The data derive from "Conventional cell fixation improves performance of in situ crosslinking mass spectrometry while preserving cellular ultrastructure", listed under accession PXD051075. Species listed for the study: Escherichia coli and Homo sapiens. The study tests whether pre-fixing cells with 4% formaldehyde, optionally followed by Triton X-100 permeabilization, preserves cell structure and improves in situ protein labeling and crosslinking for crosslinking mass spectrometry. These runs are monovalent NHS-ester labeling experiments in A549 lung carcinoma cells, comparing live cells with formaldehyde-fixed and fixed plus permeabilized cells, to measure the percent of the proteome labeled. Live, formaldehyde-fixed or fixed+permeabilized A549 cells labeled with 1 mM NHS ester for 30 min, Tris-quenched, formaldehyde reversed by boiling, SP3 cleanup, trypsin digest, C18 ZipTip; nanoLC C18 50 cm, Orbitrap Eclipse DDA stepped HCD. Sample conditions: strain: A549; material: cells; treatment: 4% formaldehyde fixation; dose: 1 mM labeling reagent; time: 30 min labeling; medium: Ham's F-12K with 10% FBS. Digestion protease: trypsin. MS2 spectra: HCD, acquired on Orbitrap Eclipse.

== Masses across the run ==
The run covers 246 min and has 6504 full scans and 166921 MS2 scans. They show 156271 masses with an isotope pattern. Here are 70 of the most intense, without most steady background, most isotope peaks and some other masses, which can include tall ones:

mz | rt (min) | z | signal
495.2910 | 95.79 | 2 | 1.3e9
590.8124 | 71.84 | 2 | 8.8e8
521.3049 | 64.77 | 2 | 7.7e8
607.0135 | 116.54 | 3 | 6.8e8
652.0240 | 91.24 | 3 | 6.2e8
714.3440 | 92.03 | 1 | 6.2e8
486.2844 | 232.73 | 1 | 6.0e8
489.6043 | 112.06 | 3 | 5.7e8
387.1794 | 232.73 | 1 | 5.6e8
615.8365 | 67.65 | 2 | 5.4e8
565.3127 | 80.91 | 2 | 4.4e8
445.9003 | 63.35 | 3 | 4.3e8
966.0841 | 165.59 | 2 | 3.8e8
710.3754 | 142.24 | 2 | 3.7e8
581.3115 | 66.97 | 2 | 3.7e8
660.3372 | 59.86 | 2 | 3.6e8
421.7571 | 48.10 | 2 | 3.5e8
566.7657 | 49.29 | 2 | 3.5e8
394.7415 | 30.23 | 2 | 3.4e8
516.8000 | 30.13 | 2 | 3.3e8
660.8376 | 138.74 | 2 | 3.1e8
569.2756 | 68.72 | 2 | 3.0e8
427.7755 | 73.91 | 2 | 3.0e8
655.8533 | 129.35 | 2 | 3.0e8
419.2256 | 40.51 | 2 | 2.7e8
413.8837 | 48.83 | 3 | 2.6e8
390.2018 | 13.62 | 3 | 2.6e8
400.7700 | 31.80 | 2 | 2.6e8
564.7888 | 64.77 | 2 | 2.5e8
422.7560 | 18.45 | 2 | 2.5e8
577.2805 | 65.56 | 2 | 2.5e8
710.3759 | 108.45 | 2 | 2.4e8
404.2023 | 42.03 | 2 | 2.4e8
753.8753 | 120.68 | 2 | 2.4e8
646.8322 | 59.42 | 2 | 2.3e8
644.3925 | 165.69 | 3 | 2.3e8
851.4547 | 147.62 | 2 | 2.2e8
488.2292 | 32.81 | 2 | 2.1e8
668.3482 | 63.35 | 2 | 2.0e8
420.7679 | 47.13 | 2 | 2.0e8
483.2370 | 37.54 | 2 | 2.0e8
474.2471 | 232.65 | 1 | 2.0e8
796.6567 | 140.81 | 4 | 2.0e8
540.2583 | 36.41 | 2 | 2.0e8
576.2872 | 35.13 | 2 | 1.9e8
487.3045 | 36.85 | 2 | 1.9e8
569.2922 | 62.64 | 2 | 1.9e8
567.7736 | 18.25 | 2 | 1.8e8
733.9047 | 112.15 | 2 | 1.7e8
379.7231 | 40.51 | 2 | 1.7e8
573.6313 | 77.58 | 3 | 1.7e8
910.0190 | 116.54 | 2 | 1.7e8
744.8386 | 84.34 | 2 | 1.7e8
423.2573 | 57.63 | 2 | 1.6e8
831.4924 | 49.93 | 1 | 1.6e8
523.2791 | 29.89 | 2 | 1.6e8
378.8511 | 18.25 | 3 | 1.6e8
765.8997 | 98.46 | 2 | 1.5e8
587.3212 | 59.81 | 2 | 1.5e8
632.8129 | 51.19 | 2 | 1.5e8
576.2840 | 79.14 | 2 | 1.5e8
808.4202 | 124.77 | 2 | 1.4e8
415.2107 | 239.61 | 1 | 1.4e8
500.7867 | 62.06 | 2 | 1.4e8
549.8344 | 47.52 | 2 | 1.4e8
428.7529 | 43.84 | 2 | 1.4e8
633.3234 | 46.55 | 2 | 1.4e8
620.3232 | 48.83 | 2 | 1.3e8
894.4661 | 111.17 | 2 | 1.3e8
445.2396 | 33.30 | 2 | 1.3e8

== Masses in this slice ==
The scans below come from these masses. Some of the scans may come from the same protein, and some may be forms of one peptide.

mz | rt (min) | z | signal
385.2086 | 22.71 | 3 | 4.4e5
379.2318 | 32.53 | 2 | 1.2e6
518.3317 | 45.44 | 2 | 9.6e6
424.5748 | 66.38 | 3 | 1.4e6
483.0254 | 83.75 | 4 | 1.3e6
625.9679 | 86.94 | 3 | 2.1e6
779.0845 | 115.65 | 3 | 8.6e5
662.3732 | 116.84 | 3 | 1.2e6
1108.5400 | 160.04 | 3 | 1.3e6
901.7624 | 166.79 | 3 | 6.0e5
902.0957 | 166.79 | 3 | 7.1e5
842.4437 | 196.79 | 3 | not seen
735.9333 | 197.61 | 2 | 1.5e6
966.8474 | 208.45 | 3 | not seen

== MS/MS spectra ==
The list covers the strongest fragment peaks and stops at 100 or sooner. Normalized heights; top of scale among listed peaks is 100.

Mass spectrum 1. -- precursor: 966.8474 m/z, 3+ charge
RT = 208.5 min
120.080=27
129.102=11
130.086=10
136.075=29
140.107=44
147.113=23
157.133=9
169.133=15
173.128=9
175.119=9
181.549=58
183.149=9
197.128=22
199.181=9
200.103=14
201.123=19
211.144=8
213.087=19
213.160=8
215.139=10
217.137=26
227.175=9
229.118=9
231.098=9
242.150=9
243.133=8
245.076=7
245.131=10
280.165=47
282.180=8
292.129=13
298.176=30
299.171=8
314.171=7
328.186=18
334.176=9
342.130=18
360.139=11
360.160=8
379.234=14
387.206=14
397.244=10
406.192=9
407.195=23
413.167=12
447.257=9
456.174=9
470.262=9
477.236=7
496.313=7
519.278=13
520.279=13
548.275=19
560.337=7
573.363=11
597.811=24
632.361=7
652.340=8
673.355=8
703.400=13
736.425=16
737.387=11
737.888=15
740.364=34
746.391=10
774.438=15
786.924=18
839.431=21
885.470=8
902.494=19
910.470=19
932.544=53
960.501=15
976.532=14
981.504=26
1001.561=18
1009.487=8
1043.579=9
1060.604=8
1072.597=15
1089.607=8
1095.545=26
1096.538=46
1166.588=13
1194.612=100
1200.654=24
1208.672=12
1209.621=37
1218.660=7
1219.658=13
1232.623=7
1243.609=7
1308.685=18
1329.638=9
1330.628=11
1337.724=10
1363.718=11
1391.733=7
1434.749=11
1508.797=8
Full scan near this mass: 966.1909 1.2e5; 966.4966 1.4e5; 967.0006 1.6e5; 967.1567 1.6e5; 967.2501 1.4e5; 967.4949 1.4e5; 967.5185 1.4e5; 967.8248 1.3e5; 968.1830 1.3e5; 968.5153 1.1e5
Candidates, best first:
1. MAK(prop)ALC(cam)HLNVPVTVVLDAAVGYIMEK 0.90
Peak identities: 147.113 -> y1; 407.195 -> y3; 520.279 -> y4; 740.364 -> y6; 839.431 -> y7; 910.470 -> y8; 1096.538 -> y10; 1209.621 -> y11; 1308.685 -> y12; 1508.797 -> y14; 902.494 -> y17++; 387.206 -> b3; 981.504 -> b8; 1095.545 -> b9; 548.275 -> b9++; 1194.612 -> b10; 597.811 -> b10++; 746.391 -> b13++; 129.102 -> y1-H2O; 130.086 -> y1-NH3; 737.387 -> b13-H2O++; 737.888 -> b13-NH3++; 786.924 -> b14-H2O++; 242.150 -> internal AAV; 280.165 -> internal PVT-H2O; 298.176 -> internal PVT; 299.171 -> internal AAVG; 328.186 -> internal VLD; 334.176 -> internal GYI; 397.244 -> internal VPVT; 496.313 -> internal PVTVV; 136.075 -> imm. Y

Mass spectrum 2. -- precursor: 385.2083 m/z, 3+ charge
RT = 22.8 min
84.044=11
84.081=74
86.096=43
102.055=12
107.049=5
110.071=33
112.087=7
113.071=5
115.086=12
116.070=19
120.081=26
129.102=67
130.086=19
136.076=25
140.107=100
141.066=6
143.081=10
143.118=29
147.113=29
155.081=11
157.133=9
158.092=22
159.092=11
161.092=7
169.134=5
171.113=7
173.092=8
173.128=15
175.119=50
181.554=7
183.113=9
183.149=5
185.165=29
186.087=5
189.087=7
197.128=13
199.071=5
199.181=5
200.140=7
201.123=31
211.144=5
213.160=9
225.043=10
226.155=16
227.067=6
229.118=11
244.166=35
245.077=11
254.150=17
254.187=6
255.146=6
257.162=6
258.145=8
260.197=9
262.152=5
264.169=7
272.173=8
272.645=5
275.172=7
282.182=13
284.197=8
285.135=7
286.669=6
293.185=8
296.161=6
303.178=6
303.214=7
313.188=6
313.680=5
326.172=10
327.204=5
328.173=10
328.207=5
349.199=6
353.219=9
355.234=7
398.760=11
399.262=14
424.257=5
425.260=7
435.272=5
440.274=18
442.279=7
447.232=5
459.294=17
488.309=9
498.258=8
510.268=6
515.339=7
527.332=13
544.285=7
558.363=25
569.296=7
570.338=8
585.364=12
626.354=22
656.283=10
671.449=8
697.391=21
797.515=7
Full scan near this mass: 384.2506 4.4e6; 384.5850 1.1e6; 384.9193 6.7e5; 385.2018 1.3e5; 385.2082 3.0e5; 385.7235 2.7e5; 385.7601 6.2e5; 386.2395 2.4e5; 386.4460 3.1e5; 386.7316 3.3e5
Candidates, best first:
1. VEDLAWHRK 0.99
Peak identities: 147.113 -> y1; 303.214 -> y2; 440.274 -> y3; 626.354 -> y4; 313.680 -> y4++; 697.391 -> y5; 349.199 -> y5++; 229.118 -> b2; 129.102 -> y1-H2O; 130.086 -> y1-NH3; 201.123 -> a2; 84.044 -> imm. E-H2O; 84.081 -> imm. K-NH3; 86.096 -> imm. L/I; 102.055 -> imm. E; 110.071 -> imm. H; 112.087 -> imm. R-NH3; 159.092 -> imm. W

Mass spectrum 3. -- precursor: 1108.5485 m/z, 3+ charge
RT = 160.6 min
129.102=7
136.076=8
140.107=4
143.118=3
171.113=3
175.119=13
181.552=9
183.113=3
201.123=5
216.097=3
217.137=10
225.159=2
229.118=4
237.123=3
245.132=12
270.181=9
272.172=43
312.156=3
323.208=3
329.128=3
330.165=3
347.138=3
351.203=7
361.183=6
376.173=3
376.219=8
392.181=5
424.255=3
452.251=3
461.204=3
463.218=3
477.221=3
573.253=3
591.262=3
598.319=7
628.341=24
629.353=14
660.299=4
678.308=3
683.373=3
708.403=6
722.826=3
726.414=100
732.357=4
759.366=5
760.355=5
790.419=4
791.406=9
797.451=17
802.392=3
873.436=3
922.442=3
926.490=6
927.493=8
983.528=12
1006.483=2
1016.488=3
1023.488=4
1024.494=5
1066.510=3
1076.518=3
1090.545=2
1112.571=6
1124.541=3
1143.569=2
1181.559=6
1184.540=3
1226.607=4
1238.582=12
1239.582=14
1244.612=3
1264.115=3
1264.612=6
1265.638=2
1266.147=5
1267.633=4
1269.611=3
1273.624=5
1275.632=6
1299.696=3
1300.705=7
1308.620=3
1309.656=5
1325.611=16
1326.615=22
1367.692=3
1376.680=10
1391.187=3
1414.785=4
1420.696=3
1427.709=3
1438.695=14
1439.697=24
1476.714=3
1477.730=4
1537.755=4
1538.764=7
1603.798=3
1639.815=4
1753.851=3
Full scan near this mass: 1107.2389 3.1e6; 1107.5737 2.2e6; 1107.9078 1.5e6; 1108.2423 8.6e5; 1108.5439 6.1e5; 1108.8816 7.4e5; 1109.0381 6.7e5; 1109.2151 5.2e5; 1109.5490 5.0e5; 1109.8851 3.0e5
Candidates, best first:
1. MIMTNPIATGKDPTFDTITYEWAPPGVTQK 0.90
Peak identities: 376.219 -> y3; 629.353 -> y6; 726.414 -> y7; 797.451 -> y8; 983.528 -> y9; 1112.571 -> y10; 1275.632 -> y11; 1376.680 -> y12; 1226.607 -> y22++; 245.132 -> b2; 376.173 -> b3; 477.221 -> b4; 591.262 -> b5; 1273.624 -> b12; 129.102 -> y1-H2O; 708.403 -> y7-H2O; 1309.656 -> y24-H2O++; 573.253 -> b5-H2O; 1016.488 -> b19-NH3++; 217.137 -> a2; 312.156 -> internal DTI-H2O; 329.128 -> internal MTN-H2O; 330.165 -> internal DTI; 347.138 -> internal MTN; 351.203 -> internal PPGV; 452.251 -> internal PPGVT; 461.204 -> internal DPTF; 136.076 -> imm. Y
Further peaks fit a co-eluting peptide: DLYANTVLSGGTTMYPGIADR/2 at m/z 1108.04, with 175.119 -> y1; 229.118 -> b2; 361.183 -> y3; 392.181 -> b3; 463.218 -> b4; 628.341 -> y6; 678.308 -> b6; 791.406 -> y7; 922.442 -> y8; 1023.488 -> y9; 1124.541 -> y10; 1181.559 -> y11; 1238.582 -> y12; 1325.611 -> y13; 1438.695 -> y14

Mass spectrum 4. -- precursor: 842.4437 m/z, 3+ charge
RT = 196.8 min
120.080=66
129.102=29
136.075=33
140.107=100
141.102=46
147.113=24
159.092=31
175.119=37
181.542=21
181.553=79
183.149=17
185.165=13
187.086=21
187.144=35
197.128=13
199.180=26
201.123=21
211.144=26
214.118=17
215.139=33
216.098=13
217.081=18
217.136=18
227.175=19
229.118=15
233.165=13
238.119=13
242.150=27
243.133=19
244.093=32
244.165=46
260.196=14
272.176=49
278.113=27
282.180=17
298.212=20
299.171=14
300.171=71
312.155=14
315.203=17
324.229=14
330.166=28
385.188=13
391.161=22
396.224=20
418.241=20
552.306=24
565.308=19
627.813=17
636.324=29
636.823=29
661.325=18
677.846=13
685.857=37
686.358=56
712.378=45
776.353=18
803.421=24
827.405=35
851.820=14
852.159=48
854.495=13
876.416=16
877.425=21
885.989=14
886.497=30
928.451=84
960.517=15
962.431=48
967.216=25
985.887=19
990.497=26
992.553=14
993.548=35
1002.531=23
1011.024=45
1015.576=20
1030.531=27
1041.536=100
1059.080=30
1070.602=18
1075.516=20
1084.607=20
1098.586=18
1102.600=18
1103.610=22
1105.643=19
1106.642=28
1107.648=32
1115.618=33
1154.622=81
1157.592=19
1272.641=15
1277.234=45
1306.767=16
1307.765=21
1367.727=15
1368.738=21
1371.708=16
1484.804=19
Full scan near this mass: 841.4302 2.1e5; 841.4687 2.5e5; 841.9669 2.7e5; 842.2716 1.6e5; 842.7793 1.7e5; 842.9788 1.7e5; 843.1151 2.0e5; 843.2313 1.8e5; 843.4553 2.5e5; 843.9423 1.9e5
Candidates, best first:
1. TDLFQRDPK(cam)NVLITDFFGSVR 0.70
2. something unlisted 0.30
Peak identities: 175.119 -> y1; 418.241 -> y4; 565.308 -> y5; 712.378 -> y6; 827.405 -> y7; 928.451 -> y8; 1041.536 -> y9; 1154.622 -> y10; 1367.727 -> y12; 1098.586 -> y18++; 217.081 -> b2; 330.166 -> b3; 876.416 -> b7; 1272.641 -> b10; 636.823 -> b10++; 1371.708 -> b11; 686.358 -> b11++; 1484.804 -> b12; 312.155 -> b3-H2O; 627.813 -> b10-H2O++; 677.846 -> b11-NH3++; 120.080 -> imm. F; 1368.738 -> y12 M+1

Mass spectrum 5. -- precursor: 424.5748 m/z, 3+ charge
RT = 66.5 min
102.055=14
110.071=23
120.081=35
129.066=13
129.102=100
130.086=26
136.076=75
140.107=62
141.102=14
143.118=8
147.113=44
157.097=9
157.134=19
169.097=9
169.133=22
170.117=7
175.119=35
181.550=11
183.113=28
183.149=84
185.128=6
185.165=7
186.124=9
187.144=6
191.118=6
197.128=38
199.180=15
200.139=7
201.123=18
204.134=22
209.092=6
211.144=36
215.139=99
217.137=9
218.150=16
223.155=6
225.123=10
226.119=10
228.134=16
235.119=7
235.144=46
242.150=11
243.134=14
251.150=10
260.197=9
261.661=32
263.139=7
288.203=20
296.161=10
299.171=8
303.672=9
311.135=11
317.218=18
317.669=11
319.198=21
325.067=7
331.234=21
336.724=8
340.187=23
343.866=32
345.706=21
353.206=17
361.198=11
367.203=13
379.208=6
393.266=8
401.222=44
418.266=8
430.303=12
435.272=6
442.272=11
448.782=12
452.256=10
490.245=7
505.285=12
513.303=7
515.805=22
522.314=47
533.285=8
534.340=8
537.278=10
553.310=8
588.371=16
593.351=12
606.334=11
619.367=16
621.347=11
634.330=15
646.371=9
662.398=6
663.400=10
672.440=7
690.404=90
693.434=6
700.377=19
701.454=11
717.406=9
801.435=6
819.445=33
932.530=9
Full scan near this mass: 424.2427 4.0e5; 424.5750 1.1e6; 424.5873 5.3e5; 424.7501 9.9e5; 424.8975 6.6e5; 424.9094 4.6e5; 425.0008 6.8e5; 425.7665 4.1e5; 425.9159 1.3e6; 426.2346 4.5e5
Candidates, best first:
1. EIPIEPAPHLR 0.99
Peak identities: 175.119 -> y1; 288.203 -> y2; 522.314 -> y4; 261.661 -> y4++; 593.351 -> y5; 690.404 -> y6; 345.706 -> y6++; 819.445 -> y7; 932.530 -> y8; 343.866 -> y9+++; 243.134 -> b2; 340.187 -> b3; 505.285 -> y4-NH3; 801.435 -> y7-H2O; 401.222 -> y7-H2O++; 225.123 -> b2-H2O; 102.055 -> a1; 215.139 -> a2; 110.071 -> imm. H

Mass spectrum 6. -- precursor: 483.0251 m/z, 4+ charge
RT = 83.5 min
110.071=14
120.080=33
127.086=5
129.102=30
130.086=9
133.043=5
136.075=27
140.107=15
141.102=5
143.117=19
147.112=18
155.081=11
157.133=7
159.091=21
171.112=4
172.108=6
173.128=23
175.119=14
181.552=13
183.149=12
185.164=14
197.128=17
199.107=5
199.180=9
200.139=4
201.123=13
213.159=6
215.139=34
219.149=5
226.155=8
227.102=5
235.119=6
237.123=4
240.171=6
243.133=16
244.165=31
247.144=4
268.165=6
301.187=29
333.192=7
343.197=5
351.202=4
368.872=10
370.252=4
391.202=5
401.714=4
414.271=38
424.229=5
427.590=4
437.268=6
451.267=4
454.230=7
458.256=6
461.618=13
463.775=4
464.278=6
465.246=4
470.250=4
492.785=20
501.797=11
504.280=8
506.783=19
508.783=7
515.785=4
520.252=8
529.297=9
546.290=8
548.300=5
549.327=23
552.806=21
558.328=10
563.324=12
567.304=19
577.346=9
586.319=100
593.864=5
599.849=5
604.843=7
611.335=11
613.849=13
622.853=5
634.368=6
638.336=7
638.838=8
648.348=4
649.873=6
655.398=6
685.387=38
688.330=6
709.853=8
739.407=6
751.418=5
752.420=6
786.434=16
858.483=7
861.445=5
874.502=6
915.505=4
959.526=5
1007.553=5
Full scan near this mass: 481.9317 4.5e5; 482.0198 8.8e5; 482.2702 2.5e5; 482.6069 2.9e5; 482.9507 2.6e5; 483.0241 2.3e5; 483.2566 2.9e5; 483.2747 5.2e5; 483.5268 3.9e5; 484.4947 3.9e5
Candidates, best first:
1. EIGTHKPLPGITVGDIGPK 0.99
Peak identities: 147.112 -> y1; 244.165 -> y2; 301.187 -> y3; 414.271 -> y4; 529.297 -> y5; 586.319 -> y6; 685.387 -> y7; 343.197 -> y7++; 786.434 -> y8; 243.133 -> b2; 515.785 -> b10++; 622.853 -> b12++; 129.102 -> y1-H2O; 130.086 -> y1-NH3; 226.155 -> y2-H2O; 520.252 -> b5-H2O; 648.348 -> b6-H2O; 858.483 -> b8-H2O; 506.783 -> b10-H2O++; 563.324 -> b11-H2O++; 613.849 -> b12-H2O++; 215.139 -> a2; 268.165 -> internal LPG; 424.229 -> internal GTHK; 110.071 -> imm. H

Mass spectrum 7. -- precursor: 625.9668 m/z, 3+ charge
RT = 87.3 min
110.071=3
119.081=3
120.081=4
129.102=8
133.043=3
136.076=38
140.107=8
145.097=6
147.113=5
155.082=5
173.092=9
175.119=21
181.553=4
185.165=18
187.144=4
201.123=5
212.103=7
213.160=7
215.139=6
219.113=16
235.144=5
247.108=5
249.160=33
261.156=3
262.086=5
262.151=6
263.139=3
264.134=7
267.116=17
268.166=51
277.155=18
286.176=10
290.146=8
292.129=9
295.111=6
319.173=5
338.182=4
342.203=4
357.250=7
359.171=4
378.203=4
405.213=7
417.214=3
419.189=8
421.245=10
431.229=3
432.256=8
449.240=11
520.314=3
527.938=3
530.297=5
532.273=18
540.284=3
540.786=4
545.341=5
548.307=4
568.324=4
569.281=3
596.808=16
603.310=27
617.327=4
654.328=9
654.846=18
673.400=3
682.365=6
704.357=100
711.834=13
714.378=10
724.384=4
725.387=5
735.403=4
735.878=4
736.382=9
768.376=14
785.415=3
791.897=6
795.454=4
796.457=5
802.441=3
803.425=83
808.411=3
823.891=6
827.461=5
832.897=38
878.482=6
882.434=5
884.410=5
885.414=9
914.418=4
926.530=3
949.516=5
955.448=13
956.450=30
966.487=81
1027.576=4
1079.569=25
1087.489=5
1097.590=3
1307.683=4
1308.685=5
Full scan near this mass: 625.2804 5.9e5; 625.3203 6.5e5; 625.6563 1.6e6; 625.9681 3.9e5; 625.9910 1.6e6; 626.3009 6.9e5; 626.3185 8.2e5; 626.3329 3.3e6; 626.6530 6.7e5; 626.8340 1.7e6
Candidates, best first: unassigned

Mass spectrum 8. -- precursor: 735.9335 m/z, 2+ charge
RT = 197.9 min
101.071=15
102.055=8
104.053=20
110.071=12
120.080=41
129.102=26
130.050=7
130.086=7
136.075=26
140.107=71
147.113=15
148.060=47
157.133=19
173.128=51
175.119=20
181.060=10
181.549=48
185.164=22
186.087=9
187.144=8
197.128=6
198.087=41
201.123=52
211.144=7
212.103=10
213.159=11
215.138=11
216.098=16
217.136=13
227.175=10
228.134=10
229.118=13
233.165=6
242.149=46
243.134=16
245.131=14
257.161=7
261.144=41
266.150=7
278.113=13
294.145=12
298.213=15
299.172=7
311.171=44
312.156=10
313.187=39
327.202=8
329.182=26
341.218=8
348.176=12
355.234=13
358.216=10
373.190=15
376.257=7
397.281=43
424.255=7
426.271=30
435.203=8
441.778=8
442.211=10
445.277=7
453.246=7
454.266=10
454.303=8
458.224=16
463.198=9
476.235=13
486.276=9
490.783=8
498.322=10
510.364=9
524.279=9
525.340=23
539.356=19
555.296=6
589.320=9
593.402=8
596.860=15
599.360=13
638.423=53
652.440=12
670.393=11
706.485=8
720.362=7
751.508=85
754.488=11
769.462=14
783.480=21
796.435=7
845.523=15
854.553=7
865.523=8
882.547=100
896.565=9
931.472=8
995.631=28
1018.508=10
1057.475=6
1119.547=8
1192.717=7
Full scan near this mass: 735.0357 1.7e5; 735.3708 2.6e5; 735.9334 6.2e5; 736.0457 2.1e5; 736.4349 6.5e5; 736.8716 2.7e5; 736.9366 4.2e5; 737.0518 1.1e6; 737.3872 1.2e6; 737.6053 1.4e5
Candidates, best first:
1. VLK(prop)QLLMLQSLE 0.90
Peak identities: 148.060 -> y1; 261.144 -> y2; 348.176 -> y3; 476.235 -> y4; 589.320 -> y5; 720.362 -> y6; 213.159 -> b2; 397.281 -> b3; 525.340 -> b4; 638.423 -> b5; 751.508 -> b6; 376.257 -> b6++; 882.547 -> b7; 441.778 -> b7++; 995.631 -> b8; 498.322 -> b8++; 130.050 -> y1-H2O; 243.134 -> y2-H2O; 458.224 -> y4-H2O; 865.523 -> b7-NH3; 1192.717 -> b10-H2O; 596.860 -> b10-H2O++; 185.164 -> a2; 854.553 -> a7; 311.171 -> internal LQS-H2O; 329.182 -> internal LQS; 355.234 -> internal QLL; 358.216 -> internal LLM; 373.190 -> internal MLQ; 426.271 -> internal LK(prop)Q; 486.276 -> internal QLLM; 539.356 -> internal LK(prop)QL; 101.071 -> imm. Q; 102.055 -> imm. E; 104.053 -> imm. M

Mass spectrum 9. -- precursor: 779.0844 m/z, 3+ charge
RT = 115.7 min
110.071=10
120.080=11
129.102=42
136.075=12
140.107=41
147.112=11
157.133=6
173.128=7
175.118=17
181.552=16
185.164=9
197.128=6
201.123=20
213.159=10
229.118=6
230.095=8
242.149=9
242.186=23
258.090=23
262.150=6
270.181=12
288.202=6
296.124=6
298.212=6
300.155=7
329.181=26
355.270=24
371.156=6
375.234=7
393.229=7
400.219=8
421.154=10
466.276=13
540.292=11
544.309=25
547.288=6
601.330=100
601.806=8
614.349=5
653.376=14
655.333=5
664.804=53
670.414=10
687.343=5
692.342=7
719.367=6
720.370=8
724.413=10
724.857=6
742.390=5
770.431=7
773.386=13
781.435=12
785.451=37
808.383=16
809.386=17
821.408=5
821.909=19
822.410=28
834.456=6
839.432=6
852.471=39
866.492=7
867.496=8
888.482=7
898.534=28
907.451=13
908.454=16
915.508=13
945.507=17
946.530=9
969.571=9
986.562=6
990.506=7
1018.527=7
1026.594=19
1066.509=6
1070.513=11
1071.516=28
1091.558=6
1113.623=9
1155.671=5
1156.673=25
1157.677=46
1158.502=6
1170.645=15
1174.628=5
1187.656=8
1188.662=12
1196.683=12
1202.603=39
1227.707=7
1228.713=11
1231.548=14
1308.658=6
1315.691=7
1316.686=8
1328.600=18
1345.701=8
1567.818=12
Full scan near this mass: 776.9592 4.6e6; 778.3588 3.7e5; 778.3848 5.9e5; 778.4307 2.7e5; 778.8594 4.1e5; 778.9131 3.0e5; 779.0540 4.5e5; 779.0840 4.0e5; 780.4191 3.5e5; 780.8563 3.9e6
Candidates, best first:
1. FAAHLIAGAPSEGSGALK(prop)PELSR 0.90
Peak identities: 175.118 -> y1; 262.150 -> y2; 375.234 -> y3; 601.330 -> y5; 785.451 -> y6; 393.229 -> y6++; 898.534 -> y7; 969.571 -> y8; 1026.594 -> y9; 1113.623 -> y10; 1170.645 -> y11; 742.390 -> y14++; 540.292 -> b5; 653.376 -> b6; 724.413 -> b7; 781.435 -> b8; 852.471 -> b9; 655.333 -> b14++; 834.456 -> b9-H2O; 242.149 -> internal IAG; 298.212 -> internal LIA; 329.181 -> internal SGAL; 371.156 -> internal PSEG; 110.071 -> imm. H; 120.080 -> imm. F

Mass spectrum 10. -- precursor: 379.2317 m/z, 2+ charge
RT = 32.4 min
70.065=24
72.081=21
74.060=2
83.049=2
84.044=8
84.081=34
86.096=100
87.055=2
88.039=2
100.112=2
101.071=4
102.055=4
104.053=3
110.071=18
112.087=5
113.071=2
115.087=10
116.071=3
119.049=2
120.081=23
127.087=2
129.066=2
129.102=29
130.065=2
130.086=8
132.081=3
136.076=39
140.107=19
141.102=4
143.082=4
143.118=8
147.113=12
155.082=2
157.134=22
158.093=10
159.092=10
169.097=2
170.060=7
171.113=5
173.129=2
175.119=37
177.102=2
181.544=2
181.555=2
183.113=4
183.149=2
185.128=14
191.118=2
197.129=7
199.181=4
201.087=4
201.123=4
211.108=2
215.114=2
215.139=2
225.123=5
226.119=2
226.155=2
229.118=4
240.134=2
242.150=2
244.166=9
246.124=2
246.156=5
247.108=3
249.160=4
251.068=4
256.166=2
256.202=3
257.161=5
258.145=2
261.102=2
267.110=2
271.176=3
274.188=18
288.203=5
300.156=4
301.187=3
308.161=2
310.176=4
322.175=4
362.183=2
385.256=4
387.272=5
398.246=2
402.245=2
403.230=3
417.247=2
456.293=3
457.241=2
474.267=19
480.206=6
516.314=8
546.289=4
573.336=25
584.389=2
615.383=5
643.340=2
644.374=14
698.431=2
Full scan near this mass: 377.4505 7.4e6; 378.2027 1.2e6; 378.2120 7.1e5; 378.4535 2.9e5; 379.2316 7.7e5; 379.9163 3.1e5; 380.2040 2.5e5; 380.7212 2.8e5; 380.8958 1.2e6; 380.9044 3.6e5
Candidates, best first:
1. LAVAEVR 0.90
Peak identities: 175.119 -> y1; 274.188 -> y2; 403.230 -> y3; 474.267 -> y4; 573.336 -> y5; 644.374 -> y6; 185.128 -> b2; 158.093 -> y1-NH3; 257.161 -> y2-NH3; 457.241 -> y4-NH3; 157.134 -> a2; 256.202 -> a3; 242.150 -> internal AVA; 300.156 -> internal VAE; 72.081 -> imm. V; 84.044 -> imm. E-H2O; 86.096 -> imm. L/I; 102.055 -> imm. E; 112.087 -> imm. R-NH3

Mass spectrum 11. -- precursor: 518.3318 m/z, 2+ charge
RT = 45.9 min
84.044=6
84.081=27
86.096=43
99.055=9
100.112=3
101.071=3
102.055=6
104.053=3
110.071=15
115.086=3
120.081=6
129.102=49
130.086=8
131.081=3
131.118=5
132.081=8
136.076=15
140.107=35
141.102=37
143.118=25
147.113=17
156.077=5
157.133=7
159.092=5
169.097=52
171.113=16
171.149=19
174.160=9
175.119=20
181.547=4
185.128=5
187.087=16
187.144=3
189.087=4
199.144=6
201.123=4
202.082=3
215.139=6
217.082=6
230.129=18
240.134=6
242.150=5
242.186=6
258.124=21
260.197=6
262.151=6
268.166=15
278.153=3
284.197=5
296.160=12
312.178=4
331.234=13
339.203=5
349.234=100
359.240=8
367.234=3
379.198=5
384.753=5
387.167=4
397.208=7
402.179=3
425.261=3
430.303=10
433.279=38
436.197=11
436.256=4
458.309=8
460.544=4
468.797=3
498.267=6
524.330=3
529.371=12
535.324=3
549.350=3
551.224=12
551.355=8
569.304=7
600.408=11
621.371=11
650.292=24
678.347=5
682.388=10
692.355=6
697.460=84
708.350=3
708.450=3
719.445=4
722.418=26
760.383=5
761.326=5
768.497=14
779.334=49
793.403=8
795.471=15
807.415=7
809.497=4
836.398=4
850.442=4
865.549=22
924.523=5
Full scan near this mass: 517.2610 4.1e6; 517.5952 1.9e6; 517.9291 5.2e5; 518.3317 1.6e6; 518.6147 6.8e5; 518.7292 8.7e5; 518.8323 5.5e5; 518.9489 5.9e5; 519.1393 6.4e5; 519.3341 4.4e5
Candidates, best first: not identified

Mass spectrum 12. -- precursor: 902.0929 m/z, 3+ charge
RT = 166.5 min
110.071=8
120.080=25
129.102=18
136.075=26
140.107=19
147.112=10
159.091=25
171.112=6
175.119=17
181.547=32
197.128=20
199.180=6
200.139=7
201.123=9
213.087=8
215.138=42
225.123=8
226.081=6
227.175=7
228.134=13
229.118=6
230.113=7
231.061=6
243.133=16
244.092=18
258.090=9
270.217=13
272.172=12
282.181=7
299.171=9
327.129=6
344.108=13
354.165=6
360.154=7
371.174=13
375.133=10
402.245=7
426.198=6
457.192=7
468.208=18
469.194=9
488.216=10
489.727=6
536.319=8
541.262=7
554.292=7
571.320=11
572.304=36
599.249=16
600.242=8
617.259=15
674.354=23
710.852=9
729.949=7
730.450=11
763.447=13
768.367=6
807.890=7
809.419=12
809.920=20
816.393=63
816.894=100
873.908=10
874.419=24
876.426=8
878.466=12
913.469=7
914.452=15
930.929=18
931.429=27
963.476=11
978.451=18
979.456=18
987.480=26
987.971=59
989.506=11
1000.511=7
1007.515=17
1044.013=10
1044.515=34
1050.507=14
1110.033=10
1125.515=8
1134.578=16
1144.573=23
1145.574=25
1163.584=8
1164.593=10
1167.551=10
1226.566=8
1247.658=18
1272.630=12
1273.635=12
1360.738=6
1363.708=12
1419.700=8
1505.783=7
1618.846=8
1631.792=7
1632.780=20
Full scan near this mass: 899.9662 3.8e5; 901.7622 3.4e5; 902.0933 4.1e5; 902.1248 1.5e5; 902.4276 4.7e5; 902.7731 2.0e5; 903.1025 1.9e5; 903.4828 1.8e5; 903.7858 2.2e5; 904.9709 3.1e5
Candidates, best first:
1. EIENMILN(deam)DPDFQHEDLNFLTR 0.50
2. EIENMILNDPDFQHEDLNFLTR via the M+1 peak 0.40
Either deamidation, or the instrument picked a heavier isotope.
Peak identities (best match): 175.119 -> y1; 536.319 -> y4; 763.447 -> y6; 878.466 -> y7; 1007.515 -> y8; 1144.573 -> y9; 1272.630 -> y10; 1419.700 -> y11; 1631.792 -> y13; 816.393 -> y13++; 873.908 -> y14++; 931.429 -> y15++; 987.971 -> y16++; 1044.515 -> y17++; 1110.033 -> y18++; 243.133 -> b2; 617.259 -> b5; 989.506 -> y8-H2O; 807.890 -> y13-NH3++; 979.456 -> y16-NH3++; 225.123 -> b2-H2O; 354.165 -> b3-H2O; 468.208 -> b4-H2O; 469.194 -> b4-NH3; 599.249 -> b5-H2O; 215.138 -> a2; 360.154 -> internal PDF; 375.133 -> internal ENM; 488.216 -> internal IENM; 110.071 -> imm. H; 120.080 -> imm. F; 816.894 -> y13++ M+1; 1145.574 -> y9 M+1; 1273.635 -> y10 M+1

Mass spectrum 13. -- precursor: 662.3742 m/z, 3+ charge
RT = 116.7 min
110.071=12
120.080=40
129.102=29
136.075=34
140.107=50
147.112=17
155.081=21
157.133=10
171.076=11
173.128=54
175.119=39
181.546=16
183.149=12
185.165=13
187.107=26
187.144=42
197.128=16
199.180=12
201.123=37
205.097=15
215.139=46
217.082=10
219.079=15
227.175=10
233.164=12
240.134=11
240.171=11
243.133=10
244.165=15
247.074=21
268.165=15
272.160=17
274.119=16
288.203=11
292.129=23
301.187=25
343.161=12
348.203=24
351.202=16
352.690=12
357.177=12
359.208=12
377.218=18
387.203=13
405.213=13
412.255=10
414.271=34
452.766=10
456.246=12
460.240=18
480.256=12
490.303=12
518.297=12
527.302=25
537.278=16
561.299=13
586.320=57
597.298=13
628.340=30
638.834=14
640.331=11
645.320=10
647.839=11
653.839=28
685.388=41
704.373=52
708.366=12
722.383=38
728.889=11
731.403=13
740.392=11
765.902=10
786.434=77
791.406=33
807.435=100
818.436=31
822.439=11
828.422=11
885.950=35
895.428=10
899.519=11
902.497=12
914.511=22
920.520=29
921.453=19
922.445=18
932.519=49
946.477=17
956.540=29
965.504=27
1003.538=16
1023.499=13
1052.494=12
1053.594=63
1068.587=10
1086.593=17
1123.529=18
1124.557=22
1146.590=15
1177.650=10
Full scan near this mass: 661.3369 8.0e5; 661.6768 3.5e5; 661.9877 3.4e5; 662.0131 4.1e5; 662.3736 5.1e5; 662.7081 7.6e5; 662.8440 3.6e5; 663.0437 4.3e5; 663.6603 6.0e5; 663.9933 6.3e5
Against scan 6, the neutral mass is about 56.03 Da heavier. Recurring here: that scan's b2, y1, y2, y3, y4, y6, y7 and y8.
Candidates, best first:
1. EIGTHK(prop)PLPGITVGDIGPK 0.90
Peak identities: 147.112 -> y1; 244.165 -> y2; 301.187 -> y3; 414.271 -> y4; 586.320 -> y6; 685.388 -> y7; 786.434 -> y8; 899.519 -> y9; 956.540 -> y10; 1053.594 -> y11; 527.302 -> y11++; 243.133 -> b2; 722.383 -> b6; 932.519 -> b8; 1086.593 -> b10; 129.102 -> y1-H2O; 518.297 -> y11-H2O++; 704.373 -> b6-H2O; 352.690 -> b6-H2O++; 914.511 -> b8-H2O; 1068.587 -> b10-H2O; 215.139 -> a2; 272.160 -> a3; 268.165 -> internal LPG; 343.161 -> internal GDIG; 480.256 -> internal GTHK(prop); 110.071 -> imm. H

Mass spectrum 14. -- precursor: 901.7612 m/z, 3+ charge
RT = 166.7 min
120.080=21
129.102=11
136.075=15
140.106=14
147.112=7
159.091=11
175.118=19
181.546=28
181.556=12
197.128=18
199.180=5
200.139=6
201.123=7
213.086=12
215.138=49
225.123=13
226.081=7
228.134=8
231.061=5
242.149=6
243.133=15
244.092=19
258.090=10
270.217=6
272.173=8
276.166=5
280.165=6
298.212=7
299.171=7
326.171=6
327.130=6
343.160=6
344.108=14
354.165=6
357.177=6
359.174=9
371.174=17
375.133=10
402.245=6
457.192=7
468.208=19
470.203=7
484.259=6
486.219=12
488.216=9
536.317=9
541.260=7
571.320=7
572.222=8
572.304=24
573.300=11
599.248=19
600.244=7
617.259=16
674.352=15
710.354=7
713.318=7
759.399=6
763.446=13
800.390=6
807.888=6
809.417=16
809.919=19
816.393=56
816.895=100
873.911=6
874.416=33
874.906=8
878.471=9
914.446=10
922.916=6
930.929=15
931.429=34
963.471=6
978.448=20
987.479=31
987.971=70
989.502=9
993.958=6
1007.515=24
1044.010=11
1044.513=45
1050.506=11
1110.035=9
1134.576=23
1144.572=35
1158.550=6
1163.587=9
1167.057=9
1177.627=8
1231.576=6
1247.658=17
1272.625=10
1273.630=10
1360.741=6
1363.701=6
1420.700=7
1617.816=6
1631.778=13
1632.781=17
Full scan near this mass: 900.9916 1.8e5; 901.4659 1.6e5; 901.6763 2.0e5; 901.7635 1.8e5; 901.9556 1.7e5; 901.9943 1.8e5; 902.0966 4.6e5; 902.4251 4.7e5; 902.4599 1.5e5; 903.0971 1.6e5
Candidates, best first:
1. EIENMILNDPDFQHEDLNFLTR 0.99
Peak identities: 175.118 -> y1; 276.166 -> y2; 536.317 -> y4; 763.446 -> y6; 878.471 -> y7; 1007.515 -> y8; 1144.572 -> y9; 1272.625 -> y10; 710.354 -> y11++; 1631.778 -> y13; 816.393 -> y13++; 873.911 -> y14++; 930.929 -> y15++; 1044.010 -> y17++; 243.133 -> b2; 486.219 -> b4; 617.259 -> b5; 989.502 -> y8-H2O; 225.123 -> b2-H2O; 354.165 -> b3-H2O; 468.208 -> b4-H2O; 599.248 -> b5-H2O; 713.318 -> b6-NH3; 215.138 -> a2; 327.130 -> internal NDP; 343.160 -> internal LND; 357.177 -> internal IEN; 359.174 -> internal NMI; 375.133 -> internal ENM; 488.216 -> internal IENM; 120.080 -> imm. F; 816.895 -> y13++ M+1; 1273.630 -> y10 M+1; 1632.781 -> y13 M+1

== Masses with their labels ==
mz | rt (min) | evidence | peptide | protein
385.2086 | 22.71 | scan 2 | VEDLAWHRK | LMCD1
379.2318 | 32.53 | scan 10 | LAVAEVR | -
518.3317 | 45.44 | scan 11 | unassigned | -
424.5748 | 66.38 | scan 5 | EIPIEPAPHLR | MID1
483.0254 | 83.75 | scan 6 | EIGTHKPLPGITVGDIGPK | ACOX1
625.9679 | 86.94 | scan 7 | unassigned | -
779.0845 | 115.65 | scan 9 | FAAHLIAGAPSEGSGALK(prop)PELSR | NOC3L
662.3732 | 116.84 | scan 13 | EIGTHK(prop)PLPGITVGDIGPK | ACOX1
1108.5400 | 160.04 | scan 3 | MIMTNPIATGKDPTFDTITYEWAPPGVTQK | LMCD1
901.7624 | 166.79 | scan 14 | EIENMILNDPDFQHEDLNFLTR | ACOX1
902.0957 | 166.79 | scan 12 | EIENMILN(deam)DPDFQHEDLNFLTR (uncertain) | ACOX1
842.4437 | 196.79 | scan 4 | TDLFQRDPK(cam)NVLITDFFGSVR (uncertain) | PIGK, if the peptide is right
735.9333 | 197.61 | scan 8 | VLK(prop)QLLMLQSLE | AP2S1
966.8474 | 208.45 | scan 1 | MAK(prop)ALC(cam)HLNVPVTVVLDAAVGYIMEK | EIF2B1

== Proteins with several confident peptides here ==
- Scans 2 and 3: 2 peptides of LIM and cysteine-rich domains protein 1 (LMCD1, Q9NZU5). These scans cover residues 99-128 and 323-331 of its 365 residues.
- Scans 6, 12, 13 and 14: 2 peptides of Peroxisomal acyl-coenzyme A oxidase 1 (ACOX1, Q15067). These scans cover residues 35-56 and 211-229 of its 660 residues.